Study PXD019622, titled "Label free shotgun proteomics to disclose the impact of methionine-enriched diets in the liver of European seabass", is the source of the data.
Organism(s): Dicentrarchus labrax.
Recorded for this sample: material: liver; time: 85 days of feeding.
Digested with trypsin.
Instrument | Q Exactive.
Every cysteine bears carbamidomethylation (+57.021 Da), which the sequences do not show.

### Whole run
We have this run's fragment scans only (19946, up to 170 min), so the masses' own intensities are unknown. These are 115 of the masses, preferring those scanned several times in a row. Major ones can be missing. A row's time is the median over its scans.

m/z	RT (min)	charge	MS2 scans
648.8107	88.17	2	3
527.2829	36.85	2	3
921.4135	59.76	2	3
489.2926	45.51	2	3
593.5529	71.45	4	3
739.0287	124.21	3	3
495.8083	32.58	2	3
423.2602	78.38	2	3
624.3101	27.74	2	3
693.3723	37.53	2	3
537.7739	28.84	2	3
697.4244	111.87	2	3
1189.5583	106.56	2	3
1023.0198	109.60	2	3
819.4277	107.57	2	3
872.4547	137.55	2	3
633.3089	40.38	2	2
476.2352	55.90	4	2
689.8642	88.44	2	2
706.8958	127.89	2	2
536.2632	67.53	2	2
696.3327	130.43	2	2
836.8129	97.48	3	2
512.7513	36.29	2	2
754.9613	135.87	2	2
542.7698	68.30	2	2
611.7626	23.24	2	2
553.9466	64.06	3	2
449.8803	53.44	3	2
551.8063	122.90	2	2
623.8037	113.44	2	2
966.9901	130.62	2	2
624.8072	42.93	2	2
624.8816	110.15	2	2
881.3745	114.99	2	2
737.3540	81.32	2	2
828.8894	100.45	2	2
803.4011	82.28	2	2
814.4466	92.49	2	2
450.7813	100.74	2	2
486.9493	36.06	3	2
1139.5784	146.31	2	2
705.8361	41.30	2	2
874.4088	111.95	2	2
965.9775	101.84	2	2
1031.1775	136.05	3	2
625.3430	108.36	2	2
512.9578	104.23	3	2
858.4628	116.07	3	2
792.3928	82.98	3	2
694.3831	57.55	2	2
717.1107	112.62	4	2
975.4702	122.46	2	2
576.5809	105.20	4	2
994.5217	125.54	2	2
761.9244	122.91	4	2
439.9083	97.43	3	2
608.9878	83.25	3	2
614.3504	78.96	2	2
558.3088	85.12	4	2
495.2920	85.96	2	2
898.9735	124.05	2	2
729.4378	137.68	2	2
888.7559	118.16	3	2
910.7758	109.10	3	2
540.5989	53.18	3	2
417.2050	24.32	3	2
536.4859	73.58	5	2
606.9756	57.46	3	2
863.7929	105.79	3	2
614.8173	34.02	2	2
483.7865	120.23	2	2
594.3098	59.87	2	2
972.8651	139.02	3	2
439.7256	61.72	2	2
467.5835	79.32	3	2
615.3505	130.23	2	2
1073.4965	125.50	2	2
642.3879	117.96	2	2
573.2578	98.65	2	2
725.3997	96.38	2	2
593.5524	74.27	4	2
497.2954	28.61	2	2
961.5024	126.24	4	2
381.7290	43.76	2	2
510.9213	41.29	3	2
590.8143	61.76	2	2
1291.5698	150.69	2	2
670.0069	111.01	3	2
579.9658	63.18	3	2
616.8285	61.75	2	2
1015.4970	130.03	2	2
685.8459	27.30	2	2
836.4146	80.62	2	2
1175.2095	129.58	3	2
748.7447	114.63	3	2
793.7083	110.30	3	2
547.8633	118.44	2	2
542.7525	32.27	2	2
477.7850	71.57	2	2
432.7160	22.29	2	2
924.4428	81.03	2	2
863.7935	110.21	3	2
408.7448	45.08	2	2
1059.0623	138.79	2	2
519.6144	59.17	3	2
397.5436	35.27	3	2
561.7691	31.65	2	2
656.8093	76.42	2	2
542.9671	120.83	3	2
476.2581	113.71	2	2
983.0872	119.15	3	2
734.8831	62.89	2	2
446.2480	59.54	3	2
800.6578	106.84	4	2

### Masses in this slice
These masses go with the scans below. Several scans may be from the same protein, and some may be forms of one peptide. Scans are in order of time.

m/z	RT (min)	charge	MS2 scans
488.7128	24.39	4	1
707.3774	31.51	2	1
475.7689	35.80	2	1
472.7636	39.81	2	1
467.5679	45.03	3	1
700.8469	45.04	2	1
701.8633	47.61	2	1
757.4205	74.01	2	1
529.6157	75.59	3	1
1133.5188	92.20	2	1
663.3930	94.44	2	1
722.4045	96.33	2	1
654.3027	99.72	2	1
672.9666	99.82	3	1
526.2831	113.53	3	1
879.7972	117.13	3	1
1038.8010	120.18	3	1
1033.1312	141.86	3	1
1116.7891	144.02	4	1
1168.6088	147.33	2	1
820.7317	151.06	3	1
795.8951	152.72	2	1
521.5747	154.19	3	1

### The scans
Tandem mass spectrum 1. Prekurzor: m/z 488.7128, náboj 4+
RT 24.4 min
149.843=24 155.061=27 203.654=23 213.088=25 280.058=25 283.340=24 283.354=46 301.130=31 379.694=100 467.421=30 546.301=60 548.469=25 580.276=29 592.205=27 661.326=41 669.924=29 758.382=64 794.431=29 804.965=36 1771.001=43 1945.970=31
Putative peptide: ICYHMGSETDPDQRDK (prob. 0.60); or none of these (prob. 0.40)
Protein: Peroxisomal sarcosine oxidase (pipox, A0A8C4E2U3), if the peptide is right
Fragment annotation: 546.301 [y4+], 661.326 [y5+], 758.382 [y6+], 379.694 [y6++], 592.205 [int(CYHM)]

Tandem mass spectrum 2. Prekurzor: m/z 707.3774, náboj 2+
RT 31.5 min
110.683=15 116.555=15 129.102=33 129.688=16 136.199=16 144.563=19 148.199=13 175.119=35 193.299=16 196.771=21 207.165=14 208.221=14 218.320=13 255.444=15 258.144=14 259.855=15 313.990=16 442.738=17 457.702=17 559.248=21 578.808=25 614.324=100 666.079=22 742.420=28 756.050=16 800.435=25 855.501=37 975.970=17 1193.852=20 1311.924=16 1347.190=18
Putative peptide: KEWDLKPVQDR (prob. 0.99)
Protein: Multifunctional fusion protein (A0A8P4G655)
Fragment annotation: 175.119 [y1+], 614.324 [y5+], 742.420 [y6+], 855.501 [y7+], 578.808 [y9++], 258.144 [b2+], 559.248 [b4+], 800.435 [b6+]

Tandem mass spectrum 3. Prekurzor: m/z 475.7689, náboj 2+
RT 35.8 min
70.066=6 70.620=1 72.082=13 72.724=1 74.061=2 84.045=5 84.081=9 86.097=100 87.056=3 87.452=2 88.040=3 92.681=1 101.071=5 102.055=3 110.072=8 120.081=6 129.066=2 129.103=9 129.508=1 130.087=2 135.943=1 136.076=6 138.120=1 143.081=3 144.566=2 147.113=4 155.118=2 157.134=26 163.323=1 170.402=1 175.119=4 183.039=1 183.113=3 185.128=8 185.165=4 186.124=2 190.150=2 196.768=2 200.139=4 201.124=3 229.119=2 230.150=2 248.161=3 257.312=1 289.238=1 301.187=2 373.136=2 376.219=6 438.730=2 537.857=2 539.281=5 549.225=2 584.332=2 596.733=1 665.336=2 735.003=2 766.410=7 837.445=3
Putative peptide: LAGGLYGATK (prob. 0.99)
Protein: Transmembrane protein 263 (tmem263, A0A8C4IDG4)
Fragment annotation: 147.113 [y1+], 248.161 [y2+], 376.219 [y4+], 539.281 [y5+], 766.410 [y8+], 837.445 [y9+], 185.128 [b2+], 129.103 [y1-H2O+], 130.087 [y1-NH3+], 230.150 [y2-H2O+], 301.187 [y3-H2O+], 157.134 [a2+], 101.071 [int(AG-CO)], 129.066 [int(AG)], 74.061 [immonium T], 84.081 [immonium K-NH3], 86.097 [immonium L/I], 136.076 [immonium Y]

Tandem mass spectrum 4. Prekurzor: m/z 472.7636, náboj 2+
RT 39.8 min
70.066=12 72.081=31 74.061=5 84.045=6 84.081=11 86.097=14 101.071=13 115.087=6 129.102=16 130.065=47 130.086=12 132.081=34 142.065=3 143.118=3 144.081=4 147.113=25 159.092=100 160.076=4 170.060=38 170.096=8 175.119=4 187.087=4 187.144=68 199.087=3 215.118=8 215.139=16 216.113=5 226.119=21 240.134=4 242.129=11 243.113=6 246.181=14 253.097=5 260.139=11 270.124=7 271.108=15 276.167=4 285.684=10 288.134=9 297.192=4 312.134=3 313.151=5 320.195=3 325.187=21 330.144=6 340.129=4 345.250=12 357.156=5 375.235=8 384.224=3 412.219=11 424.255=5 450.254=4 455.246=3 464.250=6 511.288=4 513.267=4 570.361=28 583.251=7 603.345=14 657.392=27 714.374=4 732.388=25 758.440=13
Putative peptide: WTSPQVVK (prob. 0.99)
Protein: Multifunctional fusion protein (A0A8P4G655)
Fragment annotation: 147.113 [y1+], 246.181 [y2+], 345.250 [y3+], 570.361 [y5+], 285.684 [y5++], 657.392 [y6+], 758.440 [y7+], 288.134 [b2+], 129.102 [y1-H2O+], 130.086 [y1-NH3+], 320.195 [y6-H2O++], 270.124 [b2-H2O+], 357.156 [b3-H2O+], 583.251 [b5-NH3+], 260.139 [a2+], 464.250 [precursor-NH3++], 313.151 [int(SPQ)], 325.187 [int(PQV)], 412.219 [int(SPQV)], 424.255 [int(PQVV)], 70.066 [immonium P], 72.081 [immonium V], 74.061 [immonium T], 84.045 [immonium Q-NH3], 84.081 [immonium K-NH3], 101.071 [immonium Q], 159.092 [immonium W]

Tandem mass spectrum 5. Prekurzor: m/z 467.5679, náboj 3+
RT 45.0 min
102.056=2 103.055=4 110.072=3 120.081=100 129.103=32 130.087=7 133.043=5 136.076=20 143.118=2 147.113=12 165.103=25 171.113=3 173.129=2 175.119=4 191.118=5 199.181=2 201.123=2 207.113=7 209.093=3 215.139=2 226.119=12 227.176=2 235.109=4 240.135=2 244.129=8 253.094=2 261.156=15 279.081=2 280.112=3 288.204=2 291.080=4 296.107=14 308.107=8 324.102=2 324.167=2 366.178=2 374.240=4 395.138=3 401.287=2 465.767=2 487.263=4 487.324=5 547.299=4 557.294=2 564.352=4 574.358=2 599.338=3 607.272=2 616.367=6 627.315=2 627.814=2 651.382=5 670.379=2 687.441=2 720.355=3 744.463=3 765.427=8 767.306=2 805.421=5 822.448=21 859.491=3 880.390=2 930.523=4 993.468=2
Putative peptide: FCYADKELINK (prob. 0.99)
Protein: Multifunctional fusion protein (A0A8P4G655)
Fragment annotation: 147.113 [y1+], 261.156 [y2+], 374.240 [y3+], 487.324 [y4+], 616.367 [y5+], 744.463 [y6+], 859.491 [y7+], 930.523 [y8+], 465.767 [y8++], 547.299 [y9++], 627.315 [y10++], 308.107 [b2+], 129.103 [y1-H2O+], 130.087 [y1-NH3+], 244.129 [y2-NH3+], 599.338 [y5-NH3+], 280.112 [a2+], 199.181 [int(LI-CO)], 207.113 [int(YA-CO)], 227.176 [int(LI)], 235.109 [int(YA)], 296.107 [int(CY-CO)], 324.102 [int(CY)], 395.138 [int(CYA)], 102.056 [immonium E], 120.081 [immonium F], 133.043 [immonium C(cam)], 136.076 [immonium Y], 627.814 [y10++ isotope]

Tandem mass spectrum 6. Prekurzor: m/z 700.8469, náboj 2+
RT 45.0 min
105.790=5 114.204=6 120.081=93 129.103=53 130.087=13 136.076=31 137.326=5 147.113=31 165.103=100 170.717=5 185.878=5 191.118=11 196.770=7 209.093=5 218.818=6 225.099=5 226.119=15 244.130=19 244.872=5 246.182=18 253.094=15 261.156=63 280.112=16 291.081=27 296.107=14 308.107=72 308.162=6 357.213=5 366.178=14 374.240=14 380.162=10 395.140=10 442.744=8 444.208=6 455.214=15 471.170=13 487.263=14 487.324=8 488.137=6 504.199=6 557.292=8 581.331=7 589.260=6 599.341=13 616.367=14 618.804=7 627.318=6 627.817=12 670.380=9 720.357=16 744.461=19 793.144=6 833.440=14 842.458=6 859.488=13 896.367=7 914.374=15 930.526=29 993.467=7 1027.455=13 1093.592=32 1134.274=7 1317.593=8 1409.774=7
The same neutral mass as scan 5, in a different charge state and at about the same time. The peaks in common include that scan's y2+, y3+, y4+, y5+, y6+, y7+, y8+ and y10++.
Putative peptide: FCYADKELINK (prob. 0.99)
Protein: Multifunctional fusion protein (A0A8P4G655)
Fragment annotation: 147.113 [y1+], 261.156 [y2+], 374.240 [y3+], 487.324 [y4+], 616.367 [y5+], 744.461 [y6+], 859.488 [y7+], 930.526 [y8+], 1093.592 [y9+], 627.318 [y10++], 308.107 [b2+], 471.170 [b3+], 914.374 [b7+], 1027.455 [b8+], 129.103 [y1-H2O+], 130.087 [y1-NH3+], 244.130 [y2-NH3+], 357.213 [y3-NH3+], 599.341 [y5-NH3+], 842.458 [y7-NH3+], 618.804 [y10-NH3++], 896.367 [b7-H2O+], 280.112 [a2+], 395.140 [int(CYA)], 444.208 [int(ADKE)], 120.081 [immonium F], 136.076 [immonium Y]

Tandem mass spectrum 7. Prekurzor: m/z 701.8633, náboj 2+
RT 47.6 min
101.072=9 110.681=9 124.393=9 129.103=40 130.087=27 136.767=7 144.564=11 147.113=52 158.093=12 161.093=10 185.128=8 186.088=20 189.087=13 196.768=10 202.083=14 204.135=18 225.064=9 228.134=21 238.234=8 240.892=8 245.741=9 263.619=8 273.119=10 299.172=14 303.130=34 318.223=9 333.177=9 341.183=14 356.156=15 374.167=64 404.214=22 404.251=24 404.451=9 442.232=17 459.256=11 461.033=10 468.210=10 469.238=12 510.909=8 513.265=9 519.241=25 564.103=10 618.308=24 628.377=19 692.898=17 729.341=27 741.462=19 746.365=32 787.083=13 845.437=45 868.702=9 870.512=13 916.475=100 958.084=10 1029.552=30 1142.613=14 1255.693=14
Putative peptide: TSNALAVQVDAEGK (prob. 0.99)
Protein: SNW domain-containing protein 1 (snw1, A0A8C4HMX1)
Fragment annotation: 147.113 [y1+], 204.135 [y2+], 333.177 [y3+], 404.214 [y4+], 519.241 [y5+], 618.308 [y6+], 746.365 [y7+], 845.437 [y8+], 916.475 [y9+], 1029.552 [y10+], 189.087 [b2+], 303.130 [b3+], 374.167 [b4+], 129.103 [y1-H2O+], 130.087 [y1-NH3+], 729.341 [y7-NH3+], 356.156 [b4-H2O+], 469.238 [b5-H2O+], 161.093 [a2+], 158.093 [int(NA-CO)], 185.128 [int(AL)], 186.088 [int(NA)], 202.083 [int(SN)], 228.134 [int(VQ)], 273.119 [int(SNA)], 299.172 [int(NAL)], 442.232 [int(VQVD)], 101.072 [immonium Q]

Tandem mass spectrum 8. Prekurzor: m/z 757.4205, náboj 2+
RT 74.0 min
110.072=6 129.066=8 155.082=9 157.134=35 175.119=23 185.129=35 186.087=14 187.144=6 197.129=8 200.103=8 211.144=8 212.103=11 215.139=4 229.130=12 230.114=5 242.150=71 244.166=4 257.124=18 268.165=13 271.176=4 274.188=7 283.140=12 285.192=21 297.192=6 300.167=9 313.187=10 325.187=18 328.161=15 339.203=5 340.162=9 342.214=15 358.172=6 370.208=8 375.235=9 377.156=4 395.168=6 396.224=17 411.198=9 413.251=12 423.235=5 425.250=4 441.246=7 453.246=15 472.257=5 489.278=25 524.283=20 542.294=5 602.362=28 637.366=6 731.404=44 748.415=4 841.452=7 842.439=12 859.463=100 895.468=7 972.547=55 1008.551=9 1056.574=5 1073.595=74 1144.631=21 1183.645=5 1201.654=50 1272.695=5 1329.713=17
Putative peptide: KGDQILSVNGVDLR (prob. 0.60); or none of these (prob. 0.40)
Protein: a variant or close relative of Disks large homolog 1 (dlg1b, A0A8P4GL49), if the peptide is right
Fragment annotation: 175.119 [y1+], 859.463 [y8+], 972.547 [y9+], 542.294 [b5+], 271.176 [y2-NH3+], 841.452 [y8-H2O+], 842.439 [y8-NH3+], 283.140 [b3-H2O+], 411.198 [b4-H2O+], 524.283 [b5-H2O+], 637.366 [b6-H2O+], 748.415 [precursor-H2O++], 358.172 [int(SVNG)], 370.208 [int(VNGV)]

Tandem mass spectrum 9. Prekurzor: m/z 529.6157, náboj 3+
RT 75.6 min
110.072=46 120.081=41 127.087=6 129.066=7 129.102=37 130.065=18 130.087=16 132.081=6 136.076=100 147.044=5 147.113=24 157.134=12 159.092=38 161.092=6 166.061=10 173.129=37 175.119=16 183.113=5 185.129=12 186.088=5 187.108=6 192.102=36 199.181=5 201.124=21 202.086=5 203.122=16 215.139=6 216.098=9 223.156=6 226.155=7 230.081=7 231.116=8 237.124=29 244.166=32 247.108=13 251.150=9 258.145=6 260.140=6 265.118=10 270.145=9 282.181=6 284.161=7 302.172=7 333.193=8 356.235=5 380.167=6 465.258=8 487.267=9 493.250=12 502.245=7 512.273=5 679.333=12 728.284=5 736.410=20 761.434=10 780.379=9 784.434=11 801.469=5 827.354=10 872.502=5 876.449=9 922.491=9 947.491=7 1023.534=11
Putative peptide: YTVSITWGGQHIPK (prob. 0.90)
Protein: Filamin B (flnbl, A0A8C4ELE5)
Fragment annotation: 147.113 [y1+], 244.166 [y2+], 736.410 [y7+], 922.491 [y8+], 1023.534 [y9+], 512.273 [y9++], 265.118 [b2+], 129.102 [y1-H2O+], 130.087 [y1-NH3+], 226.155 [y2-H2O+], 247.108 [b2-H2O+], 237.124 [a2+], 284.161 [int(SIT-H2O)], 302.172 [int(SIT)], 380.167 [int(GGQH)], 110.072 [immonium H], 136.076 [immonium Y], 159.092 [immonium W]

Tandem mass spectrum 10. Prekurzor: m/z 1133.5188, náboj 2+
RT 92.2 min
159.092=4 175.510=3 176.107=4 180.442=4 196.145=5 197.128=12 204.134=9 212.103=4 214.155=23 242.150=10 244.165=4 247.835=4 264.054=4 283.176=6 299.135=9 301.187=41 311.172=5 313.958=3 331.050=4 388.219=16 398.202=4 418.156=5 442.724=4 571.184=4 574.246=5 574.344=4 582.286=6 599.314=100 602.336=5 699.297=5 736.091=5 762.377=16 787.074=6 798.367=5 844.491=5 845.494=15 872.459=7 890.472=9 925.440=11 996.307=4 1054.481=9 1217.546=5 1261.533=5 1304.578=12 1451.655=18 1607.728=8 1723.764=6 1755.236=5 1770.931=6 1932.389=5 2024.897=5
Putative peptide: QISSQDGVFSYEYYPNSPGK (prob. 0.99)
Protein: Filamin B (flnbl, A0A8C4ELE5)
Fragment annotation: 204.134 [y2+], 301.187 [y3+], 388.219 [y4+], 599.314 [y6+], 762.377 [y7+], 925.440 [y8+], 1054.481 [y9+], 1217.546 [y10+], 1304.578 [y11+], 1451.655 [y12+], 1607.728 [y14+], 2024.897 [y18+], 242.150 [b2+], 283.176 [y3-H2O+], 582.286 [y6-NH3+], 311.172 [b3-H2O+], 398.202 [b4-H2O+], 699.297 [b7-NH3+], 798.367 [b8-NH3+], 214.155 [a2+], 212.103 [int(PN)], 299.135 [int(PNS)], 418.156 [int(SSQD)]

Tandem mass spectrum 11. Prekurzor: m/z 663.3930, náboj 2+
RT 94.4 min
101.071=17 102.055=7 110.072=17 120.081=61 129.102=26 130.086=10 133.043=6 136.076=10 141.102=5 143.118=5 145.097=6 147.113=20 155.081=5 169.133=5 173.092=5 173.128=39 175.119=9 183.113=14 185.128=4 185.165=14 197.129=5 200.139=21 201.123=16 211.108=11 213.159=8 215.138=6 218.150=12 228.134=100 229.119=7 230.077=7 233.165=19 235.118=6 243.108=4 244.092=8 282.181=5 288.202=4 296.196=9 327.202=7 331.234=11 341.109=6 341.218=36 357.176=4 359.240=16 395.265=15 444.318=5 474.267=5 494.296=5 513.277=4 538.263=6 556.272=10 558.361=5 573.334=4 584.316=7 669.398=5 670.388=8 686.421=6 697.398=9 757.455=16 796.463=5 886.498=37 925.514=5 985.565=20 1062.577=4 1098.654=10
Putative peptide: INLVEAQNLIAK (prob. 0.99)
Protein: Extended synaptotagmin-like protein 1a (A0A8C4EWZ1)
Fragment annotation: 147.113 [y1+], 218.150 [y2+], 331.234 [y3+], 444.318 [y4+], 558.361 [y5+], 686.421 [y6+], 757.455 [y7+], 886.498 [y8+], 985.565 [y9+], 1098.654 [y10+], 228.134 [b2+], 341.218 [b3+], 129.102 [y1-H2O+], 130.086 [y1-NH3+], 201.123 [y2-NH3+], 669.398 [y6-NH3+], 211.108 [b2-NH3+], 200.139 [a2+], 185.128 [int(IA)], 185.165 [int(LV-CO)], 213.159 [int(LV)], 229.119 [int(VE)], 243.108 [int(QN)], 327.202 [int(NLV)], 101.071 [immonium Q], 102.055 [immonium E]

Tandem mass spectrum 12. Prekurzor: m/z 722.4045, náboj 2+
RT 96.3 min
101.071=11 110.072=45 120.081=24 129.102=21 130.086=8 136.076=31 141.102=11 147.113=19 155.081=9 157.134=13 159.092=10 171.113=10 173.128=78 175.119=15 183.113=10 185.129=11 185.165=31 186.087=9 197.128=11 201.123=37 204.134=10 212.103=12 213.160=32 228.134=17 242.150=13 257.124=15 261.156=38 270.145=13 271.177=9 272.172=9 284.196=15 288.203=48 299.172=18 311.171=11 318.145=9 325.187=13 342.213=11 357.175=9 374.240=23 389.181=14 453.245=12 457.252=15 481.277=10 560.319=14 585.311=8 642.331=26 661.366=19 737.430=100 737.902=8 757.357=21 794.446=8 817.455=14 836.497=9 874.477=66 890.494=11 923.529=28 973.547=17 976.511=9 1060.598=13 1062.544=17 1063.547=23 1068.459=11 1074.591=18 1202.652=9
Putative peptide: GALGATVGGVTWIGGK (prob. 0.99)
Protein: Transmembrane protein 263 (tmem263, A0A8C4IDG4)
Fragment annotation: 147.113 [y1+], 204.134 [y2+], 261.156 [y3+], 374.240 [y4+], 560.319 [y5+], 661.366 [y6+], 817.455 [y8+], 874.477 [y9+], 973.547 [y10+], 1074.591 [y11+], 1202.652 [y13+], 242.150 [b3+], 299.172 [b4+], 129.102 [y1-H2O+], 130.086 [y1-NH3+], 453.245 [b6-H2O+], 101.071 [a2+], 271.177 [a4+], 228.134 [int(IGG)], 159.092 [immonium W]

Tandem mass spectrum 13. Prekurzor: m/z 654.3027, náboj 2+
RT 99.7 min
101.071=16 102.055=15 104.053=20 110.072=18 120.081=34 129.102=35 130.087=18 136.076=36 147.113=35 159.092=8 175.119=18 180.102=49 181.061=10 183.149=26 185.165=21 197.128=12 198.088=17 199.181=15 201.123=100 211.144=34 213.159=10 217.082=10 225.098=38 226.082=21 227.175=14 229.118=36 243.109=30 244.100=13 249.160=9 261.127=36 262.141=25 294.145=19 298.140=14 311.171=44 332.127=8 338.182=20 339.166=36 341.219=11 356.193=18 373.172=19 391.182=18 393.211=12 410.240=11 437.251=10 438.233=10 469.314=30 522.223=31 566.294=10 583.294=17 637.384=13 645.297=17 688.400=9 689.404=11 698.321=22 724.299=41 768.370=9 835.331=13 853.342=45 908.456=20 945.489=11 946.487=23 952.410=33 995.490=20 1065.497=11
Putative peptide: QNIVEAMMEDK (prob. 0.99)
Protein: Filamin B (flnbl, A0A8C4ELE5)
Fragment annotation: 147.113 [y1+], 262.141 [y2+], 391.182 [y3+], 522.223 [y4+], 724.299 [y6+], 853.342 [y7+], 952.410 [y8+], 1065.497 [y9+], 243.109 [b2+], 356.193 [b3+], 129.102 [y1-H2O+], 130.087 [y1-NH3+], 373.172 [y3-H2O+], 835.331 [y7-H2O+], 225.098 [b2-H2O+], 226.082 [b2-NH3+], 338.182 [b3-H2O+], 339.166 [b3-NH3+], 437.251 [b4-H2O+], 438.233 [b4-NH3+], 566.294 [b5-H2O+], 768.370 [b7-H2O+], 101.071 [a1+], 645.297 [precursor-H2O++], 332.127 [int(EAM)], 102.055 [immonium E], 104.053 [immonium M]

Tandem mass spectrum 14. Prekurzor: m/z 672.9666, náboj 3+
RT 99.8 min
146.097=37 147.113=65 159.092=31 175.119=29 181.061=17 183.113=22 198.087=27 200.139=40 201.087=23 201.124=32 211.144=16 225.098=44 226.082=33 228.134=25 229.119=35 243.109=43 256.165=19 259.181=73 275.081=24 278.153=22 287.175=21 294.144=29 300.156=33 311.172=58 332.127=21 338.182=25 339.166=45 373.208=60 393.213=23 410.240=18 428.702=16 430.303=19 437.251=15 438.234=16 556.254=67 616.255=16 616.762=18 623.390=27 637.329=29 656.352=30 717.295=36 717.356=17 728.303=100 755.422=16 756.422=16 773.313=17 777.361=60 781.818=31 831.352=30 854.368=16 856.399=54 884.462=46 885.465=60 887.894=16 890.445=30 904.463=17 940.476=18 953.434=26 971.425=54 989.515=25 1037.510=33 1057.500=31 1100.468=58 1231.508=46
Compared with scan 13, this peptide measures about 709.29 Da heavier. Recurring here: that scan's b2+. Moved by the same mass: scan 13's y1+ to 856.399 (y7+ here), y2+ to 971.425 (y8+ here), y3+ to 1100.468 (y9+ here), y4+ to 1231.508 (y10+ here).
Putative peptide: QNIVEAMMEDKGDSMYR (prob. 0.99)
Protein: Filamin B (flnbl, A0A8C4ELE5)
Fragment annotation: 175.119 [y1+], 338.182 [y2+], 556.254 [y4+], 728.303 [y6+], 856.399 [y7+], 428.702 [y7++], 971.425 [y8+], 1100.468 [y9+], 1231.508 [y10+], 616.255 [y10++], 717.295 [y12++], 781.818 [y13++], 831.352 [y14++], 887.894 [y15++], 243.109 [b2+], 225.098 [b2-H2O+], 226.082 [b2-NH3+], 339.166 [b3-NH3+], 437.251 [b4-H2O+], 438.234 [b4-NH3+], 637.329 [b6-H2O+], 300.156 [int(VEA)], 332.127 [int(EAM)], 616.762 [y10++ isotope]
Looks chimeric with: NLKPLGPMQFLGDEETVK/3 at m/z 672.69, with 147.113 [y1+], 228.134 [b2+], 623.390 [b6+], 777.361 [y7+], 890.445 [y8+], 1037.510 [y9+]

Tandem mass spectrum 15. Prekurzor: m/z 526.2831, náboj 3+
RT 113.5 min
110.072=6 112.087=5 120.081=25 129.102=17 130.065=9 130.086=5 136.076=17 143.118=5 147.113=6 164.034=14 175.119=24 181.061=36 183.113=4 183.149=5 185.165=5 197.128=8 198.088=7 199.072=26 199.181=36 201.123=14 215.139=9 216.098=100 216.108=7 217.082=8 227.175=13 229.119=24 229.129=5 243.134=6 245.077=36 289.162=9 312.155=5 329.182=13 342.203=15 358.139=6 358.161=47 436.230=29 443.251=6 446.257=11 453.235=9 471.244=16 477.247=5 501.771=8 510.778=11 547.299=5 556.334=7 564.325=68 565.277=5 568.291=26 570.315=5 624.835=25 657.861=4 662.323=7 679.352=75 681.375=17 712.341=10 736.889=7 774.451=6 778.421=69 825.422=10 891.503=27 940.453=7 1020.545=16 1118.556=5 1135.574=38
Putative peptide: SQLLDELVDKFNR (prob. 0.99)
Protein: Cohesin subunit SA (stag2b, A0A8C4F5E3)
Fragment annotation: 175.119 [y1+], 289.162 [y2+], 436.230 [y3+], 564.325 [y4+], 679.352 [y5+], 778.421 [y6+], 891.503 [y7+], 446.257 [y7++], 1020.545 [y8+], 510.778 [y8++], 1135.574 [y9+], 568.291 [y9++], 624.835 [y10++], 681.375 [y11++], 216.098 [b2+], 329.182 [b3+], 547.299 [y4-NH3+], 662.323 [y5-NH3+], 501.771 [y8-H2O++], 1118.556 [y9-NH3+], 736.889 [y12-NH3++], 198.088 [b2-H2O+], 199.072 [b2-NH3+], 312.155 [b3-NH3+], 199.181 [int(LL-CO)], 201.123 [int(LD-CO)], 215.139 [int(EL-CO)], 217.082 [int(DE-CO)], 227.175 [int(LL)], 229.119 [int(LD)], 243.134 [int(EL)], 245.077 [int(DE)], 342.203 [int(LLD)], 358.161 [int(LDE)], 471.244 [int(LLDE)], 112.087 [immonium R-NH3], 120.081 [immonium F]

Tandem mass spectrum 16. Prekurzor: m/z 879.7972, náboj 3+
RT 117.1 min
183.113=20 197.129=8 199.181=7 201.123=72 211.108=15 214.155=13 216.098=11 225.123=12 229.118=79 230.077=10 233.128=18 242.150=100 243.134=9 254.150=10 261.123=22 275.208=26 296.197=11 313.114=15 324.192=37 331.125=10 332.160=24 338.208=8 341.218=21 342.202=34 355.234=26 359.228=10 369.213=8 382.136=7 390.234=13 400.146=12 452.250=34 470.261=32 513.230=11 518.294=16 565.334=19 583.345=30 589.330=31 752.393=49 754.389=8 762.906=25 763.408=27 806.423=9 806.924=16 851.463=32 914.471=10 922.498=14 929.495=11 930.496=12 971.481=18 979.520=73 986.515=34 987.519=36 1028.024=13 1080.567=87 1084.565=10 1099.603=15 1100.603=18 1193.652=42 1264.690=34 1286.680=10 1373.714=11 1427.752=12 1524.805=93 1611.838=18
Putative peptide: EVLQLIDNTSPYALTGAVYAQDKK (prob. 0.99)
Protein: Multifunctional fusion protein (A0A8P4G655)
Fragment annotation: 275.208 [y2+], 390.234 [y3+], 518.294 [y4+], 589.330 [y5+], 752.393 [y6+], 851.463 [y7+], 922.498 [y8+], 979.520 [y9+], 1080.567 [y10+], 1193.652 [y11+], 1264.690 [y12+], 1427.752 [y13+], 1524.805 [y14+], 762.906 [y14++], 1611.838 [y15+], 806.423 [y15++], 971.481 [y18++], 1028.024 [y19++], 1084.565 [y20++], 229.118 [b2+], 342.202 [b3+], 470.261 [b4+], 583.345 [b5+], 754.389 [y14-NH3++], 211.108 [b2-H2O+], 324.192 [b3-H2O+], 452.250 [b4-H2O+], 565.334 [b5-H2O+], 201.123 [a2+], 214.155 [int(LQ-CO)], 216.098 [int(NT)], 230.077 [int(DN)], 233.128 [int(PY-CO)], 242.150 [int(LQ)], 261.123 [int(PY)], 313.114 [int(DNT-H2O)], 331.125 [int(DNT)], 332.160 [int(PYA)], 341.218 [int(VLQ)], 355.234 [int(LQL)], 763.408 [y14++ isotope], 806.924 [y15++ isotope]
Looks chimeric with: VGPMSWLGPQTDEVIK/2 at m/z 878.95, with 254.150 [b3+], 929.495 [y8+], 986.515 [y9+], 1099.603 [y10+]

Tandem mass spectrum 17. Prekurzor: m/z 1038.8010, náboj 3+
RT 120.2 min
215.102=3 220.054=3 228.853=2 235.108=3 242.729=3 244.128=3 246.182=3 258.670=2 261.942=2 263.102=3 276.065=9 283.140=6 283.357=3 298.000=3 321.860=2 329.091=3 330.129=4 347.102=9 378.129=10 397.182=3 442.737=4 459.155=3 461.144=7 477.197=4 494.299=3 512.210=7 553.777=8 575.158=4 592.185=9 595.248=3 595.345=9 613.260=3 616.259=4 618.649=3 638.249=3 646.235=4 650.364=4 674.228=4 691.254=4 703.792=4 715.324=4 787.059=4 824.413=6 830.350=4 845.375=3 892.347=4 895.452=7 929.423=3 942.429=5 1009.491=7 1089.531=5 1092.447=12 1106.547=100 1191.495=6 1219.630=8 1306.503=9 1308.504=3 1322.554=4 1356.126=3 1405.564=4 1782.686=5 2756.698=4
Putative peptide: CDANMVGDKEADVDFDIIPNANDTFTVK (prob. 0.99)
Protein: Filamin B (flnbl, A0A8C4ELE5)
Fragment annotation: 246.182 [y2+], 494.299 [y4+], 595.345 [y5+], 824.413 [y7+], 895.452 [y8+], 1009.491 [y9+], 1106.547 [y10+], 553.777 [y10++], 1219.630 [y11+], 276.065 [b2+], 347.102 [b3+], 461.144 [b4+], 592.185 [b5+], 691.254 [b6+], 1306.503 [b12+], 1405.564 [b13+], 1782.686 [b16+], 329.091 [b3-H2O+], 575.158 [b5-NH3+], 674.228 [b6-NH3+], 215.102 [int(DV)], 235.108 [int(DF-CO)], 244.128 [int(DK)], 263.102 [int(DF)], 283.140 [int(PNA)], 330.129 [int(DVD)], 378.129 [int(DFD)], 397.182 [int(PNAN)], 477.197 [int(DVDF)], 512.210 [int(PNAND)], 613.260 [int(PNANDT)]

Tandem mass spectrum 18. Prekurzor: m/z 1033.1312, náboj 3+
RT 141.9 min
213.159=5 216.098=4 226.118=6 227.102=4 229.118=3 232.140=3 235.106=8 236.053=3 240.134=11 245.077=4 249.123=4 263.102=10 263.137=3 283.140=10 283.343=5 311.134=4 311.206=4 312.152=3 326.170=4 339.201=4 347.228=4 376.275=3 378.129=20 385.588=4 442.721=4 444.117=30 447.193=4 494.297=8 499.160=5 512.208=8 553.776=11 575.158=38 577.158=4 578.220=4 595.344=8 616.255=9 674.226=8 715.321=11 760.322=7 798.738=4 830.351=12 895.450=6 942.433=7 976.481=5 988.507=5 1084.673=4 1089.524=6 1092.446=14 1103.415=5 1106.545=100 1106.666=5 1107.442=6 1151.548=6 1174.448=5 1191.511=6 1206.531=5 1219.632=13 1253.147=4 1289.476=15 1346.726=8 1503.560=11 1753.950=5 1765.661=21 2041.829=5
Against scan 17, the neutral mass is about 17.01 Da lighter. Recurring here: that scan's y4+, y5+, y8+, y10+, y10++ and y11+. Moved by the same mass: that scan's b12+ to 1289.476, b16+ to 1765.661.
Putative peptide: CDAN[-17.0265]MVGDKEADVDFDIIPNANDTFTVK (prob. 0.70); or none of these (prob. 0.30)
Protein: Filamin B (flnbl, A0A8C4ELE5), if the peptide is right
Fragment annotation: 347.228 [y3+], 494.297 [y4+], 595.344 [y5+], 895.450 [y8+], 1106.545 [y10+], 553.776 [y10++], 1219.632 [y11+], 444.117 [b4+], 575.158 [b5+], 674.226 [b6+], 1103.415 [b10+], 1174.448 [b11+], 1289.476 [b12+], 1503.560 [b14+], 1765.661 [b16+], 1089.524 [y10-NH3+], 229.118 [int(DI)], 235.106 [int(DF-CO)], 249.123 [int(TF)], 263.102 [int(DF)], 283.140 [int(PNA)], 378.129 [int(DFD)], 512.208 [int(PNAND)]

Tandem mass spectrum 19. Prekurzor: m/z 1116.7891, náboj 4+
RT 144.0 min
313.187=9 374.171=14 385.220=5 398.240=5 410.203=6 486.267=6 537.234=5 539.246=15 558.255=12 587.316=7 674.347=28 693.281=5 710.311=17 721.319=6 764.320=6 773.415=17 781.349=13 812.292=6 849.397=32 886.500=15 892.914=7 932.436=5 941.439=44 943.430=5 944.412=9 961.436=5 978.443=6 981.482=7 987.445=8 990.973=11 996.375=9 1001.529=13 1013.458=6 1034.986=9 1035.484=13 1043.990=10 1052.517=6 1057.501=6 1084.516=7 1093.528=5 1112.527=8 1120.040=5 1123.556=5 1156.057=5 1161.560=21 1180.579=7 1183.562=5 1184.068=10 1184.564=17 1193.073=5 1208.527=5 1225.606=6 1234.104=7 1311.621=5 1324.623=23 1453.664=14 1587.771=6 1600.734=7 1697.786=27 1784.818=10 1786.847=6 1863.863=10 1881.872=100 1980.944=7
Putative peptide: no confident match

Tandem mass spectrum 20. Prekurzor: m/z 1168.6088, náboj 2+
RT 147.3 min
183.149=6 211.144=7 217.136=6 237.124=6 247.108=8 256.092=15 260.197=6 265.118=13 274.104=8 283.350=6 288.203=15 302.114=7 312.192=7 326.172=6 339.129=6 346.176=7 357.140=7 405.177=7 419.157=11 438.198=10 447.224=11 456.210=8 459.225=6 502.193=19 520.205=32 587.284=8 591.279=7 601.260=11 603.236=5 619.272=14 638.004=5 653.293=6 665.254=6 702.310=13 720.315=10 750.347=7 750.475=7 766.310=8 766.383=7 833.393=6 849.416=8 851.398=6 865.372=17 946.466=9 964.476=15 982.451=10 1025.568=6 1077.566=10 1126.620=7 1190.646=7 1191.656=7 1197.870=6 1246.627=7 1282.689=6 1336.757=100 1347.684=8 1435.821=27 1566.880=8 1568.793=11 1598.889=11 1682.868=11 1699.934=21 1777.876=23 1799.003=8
Putative peptide: DGTYTVTYVPLTSGMYTLLLK (prob. 0.99)
Protein: Filamin B (flnbl, A0A8C4ELE5)
Fragment annotation: 260.197 [y2+], 750.475 [y6+], 1025.568 [y9+], 1126.620 [y10+], 1336.757 [y12+], 1435.821 [y13+], 1598.889 [y14+], 1699.934 [y15+], 1799.003 [y16+], 274.104 [b3+], 256.092 [b3-H2O+], 419.157 [b4-H2O+], 520.205 [b5-H2O+], 619.272 [b6-H2O+], 720.315 [b7-H2O+], 982.451 [b9-H2O+], 183.149 [int(PL-CO)], 211.144 [int(PL)], 237.124 [int(TY-CO)], 247.108 [int(TY-H2O)], 265.118 [int(TY)], 312.192 [int(PLT)], 587.284 [int(PLTSGM)]

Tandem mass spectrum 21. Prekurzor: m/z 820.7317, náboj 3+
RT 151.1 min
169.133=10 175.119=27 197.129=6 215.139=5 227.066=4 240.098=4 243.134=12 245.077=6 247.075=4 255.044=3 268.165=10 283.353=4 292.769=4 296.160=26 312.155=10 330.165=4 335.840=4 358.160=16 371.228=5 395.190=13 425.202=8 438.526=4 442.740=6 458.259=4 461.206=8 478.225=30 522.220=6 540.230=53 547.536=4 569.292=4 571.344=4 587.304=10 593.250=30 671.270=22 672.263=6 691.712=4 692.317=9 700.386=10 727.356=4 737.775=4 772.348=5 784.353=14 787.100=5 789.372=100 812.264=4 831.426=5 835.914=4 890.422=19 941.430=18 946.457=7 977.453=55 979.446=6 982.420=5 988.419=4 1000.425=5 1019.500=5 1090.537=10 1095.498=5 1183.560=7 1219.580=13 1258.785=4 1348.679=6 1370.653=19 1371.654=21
Putative peptide: [-17.0265]-QALEDMLDTLKEISTPVDTSDR (prob. 0.99)
Protein: T-complex protein 1 subunit gamma (cct3, A0A8P4GF24)
Fragment annotation: 175.119 [y1+], 478.225 [y4+], 593.250 [y5+], 692.317 [y6+], 789.372 [y7+], 395.190 [y7++], 890.422 [y8+], 977.453 [y9+], 1090.537 [y10+], 1219.580 [y11+], 296.160 [b3+], 425.202 [b4+], 540.230 [b5+], 671.270 [b6+], 784.353 [b7+], 1000.425 [b9+], 1370.653 [b12+], 772.348 [y7-NH3+], 522.220 [b5-H2O+], 982.420 [b9-H2O+], 1095.498 [b10-H2O+], 268.165 [a3+], 169.133 [int(PV-CO)], 197.129 [int(PV)], 215.139 [int(TL)], 227.066 [int(ED-H2O)], 243.134 [int(LE)], 245.077 [int(ED)], 247.075 [int(DM)], 312.155 [int(PVD)], 330.165 [int(LDT)], 358.160 [int(LED)], 371.228 [int(LKE)], 458.259 [int(DTLK)], 461.206 [int(MLDT)], 1371.654 [b12+ isotope]

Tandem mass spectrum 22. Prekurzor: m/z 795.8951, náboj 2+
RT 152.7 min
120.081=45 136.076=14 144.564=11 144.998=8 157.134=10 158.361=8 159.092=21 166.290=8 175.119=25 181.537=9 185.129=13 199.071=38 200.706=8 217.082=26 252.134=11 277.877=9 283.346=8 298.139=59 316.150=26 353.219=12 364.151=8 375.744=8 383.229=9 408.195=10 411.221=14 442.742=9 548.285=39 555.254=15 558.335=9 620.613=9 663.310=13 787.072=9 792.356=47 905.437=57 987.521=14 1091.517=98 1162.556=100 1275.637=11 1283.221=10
Putative peptide: ESVIAWIEDMLER (prob. 0.99)
Protein: Methylthioribose-1-phosphate isomerase (MRI1, A0A8P4GBC9)
Fragment annotation: 175.119 [y1+], 548.285 [y4+], 663.310 [y5+], 792.356 [y6+], 905.437 [y7+], 1091.517 [y8+], 1162.556 [y9+], 1275.637 [y10+], 217.082 [b2+], 316.150 [b3+], 199.071 [b2-H2O+], 298.139 [b3-H2O+], 411.221 [b4-H2O+], 157.134 [int(IA-CO)], 185.129 [int(IA)], 159.092 [immonium W]

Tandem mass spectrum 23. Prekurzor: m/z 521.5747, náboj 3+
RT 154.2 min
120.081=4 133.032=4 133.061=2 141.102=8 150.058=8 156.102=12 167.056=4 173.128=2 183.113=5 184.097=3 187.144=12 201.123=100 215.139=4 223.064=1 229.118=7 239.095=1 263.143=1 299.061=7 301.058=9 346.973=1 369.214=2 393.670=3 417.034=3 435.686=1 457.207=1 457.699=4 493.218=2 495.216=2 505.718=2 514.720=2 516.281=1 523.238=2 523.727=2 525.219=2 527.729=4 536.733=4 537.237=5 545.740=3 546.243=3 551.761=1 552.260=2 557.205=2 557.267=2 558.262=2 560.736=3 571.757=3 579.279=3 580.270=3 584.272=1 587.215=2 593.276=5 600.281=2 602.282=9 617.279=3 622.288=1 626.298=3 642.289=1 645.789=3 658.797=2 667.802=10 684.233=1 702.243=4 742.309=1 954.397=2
Putative peptide: EVTLMMMCYGVTK (prob. 0.90)
Protein: Alpha/beta-tubulin-N-acetyltransferase 9 (nat9, A0A8C4IPW2)
Fragment annotation: 495.216 [y8++], 560.736 [y9++], 617.279 [y10++], 667.802 [y11++], 229.118 [b2+], 658.797 [y11-H2O++], 201.123 [a2+], 187.144 [int(TL-CO)], 215.139 [int(TL)]

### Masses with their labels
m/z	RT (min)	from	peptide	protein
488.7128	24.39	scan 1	ICYHMGSETDPDQRDK (uncertain)	pipox, if the peptide is right
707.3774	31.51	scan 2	KEWDLKPVQDR	Multifunctional fusion protein (A0A8P4G655)
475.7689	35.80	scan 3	LAGGLYGATK	tmem263
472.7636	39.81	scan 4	WTSPQVVK	Multifunctional fusion protein (A0A8P4G655)
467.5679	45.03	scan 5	FCYADKELINK	Multifunctional fusion protein (A0A8P4G655)
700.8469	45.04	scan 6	FCYADKELINK	Multifunctional fusion protein (A0A8P4G655)
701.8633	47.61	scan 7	TSNALAVQVDAEGK	snw1
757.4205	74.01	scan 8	KGDQILSVNGVDLR (uncertain)	a variant or close relative of dlg1b, if the peptide is right
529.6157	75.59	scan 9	YTVSITWGGQHIPK	flnbl
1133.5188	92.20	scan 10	QISSQDGVFSYEYYPNSPGK	flnbl
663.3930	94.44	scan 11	INLVEAQNLIAK	Extended synaptotagmin-like protein 1a (A0A8C4EWZ1)
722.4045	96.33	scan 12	GALGATVGGVTWIGGK	tmem263
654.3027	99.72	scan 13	QNIVEAMMEDK	flnbl
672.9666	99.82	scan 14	QNIVEAMMEDKGDSMYR	flnbl
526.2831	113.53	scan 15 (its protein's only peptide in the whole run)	SQLLDELVDKFNR	stag2b (rests on one peptide)
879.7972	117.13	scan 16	EVLQLIDNTSPYALTGAVYAQDKK	Multifunctional fusion protein (A0A8P4G655)
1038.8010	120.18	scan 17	CDANMVGDKEADVDFDIIPNANDTFTVK	flnbl
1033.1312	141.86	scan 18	CDAN[-17.0265]MVGDKEADVDFDIIPNANDTFTVK (uncertain)	flnbl, if the peptide is right
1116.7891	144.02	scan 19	unknown	-
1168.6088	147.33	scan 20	DGTYTVTYVPLTSGMYTLLLK	flnbl
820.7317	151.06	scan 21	[-17.0265]-QALEDMLDTLKEISTPVDTSDR	cct3
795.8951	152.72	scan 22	ESVIAWIEDMLER	MRI1
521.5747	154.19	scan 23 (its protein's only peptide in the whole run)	EVTLMMMCYGVTK	nat9 (rests on one peptide)

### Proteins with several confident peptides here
- Scans 2, 4, 5, 6 and 16: 4 peptides of Multifunctional fusion protein (A0A8P4G655). These scans cover residues 205-215, 225-235, 576-599 and 652-659 of its 674 residues.
- Scans 3 and 12: 2 peptides of Transmembrane protein 263 (tmem263, A0A8C4IDG4). These scans cover residues 39-64 of its 121 residues.
- Scans 9, 10, 13, 14, 17 and 20: 6 peptides of Filamin B (flnbl, A0A8C4ELE5). These scans cover residues 398-414, 502-535, 782-809 and 1194-1214 of its 2615 residues. Scan 18 may belong here too.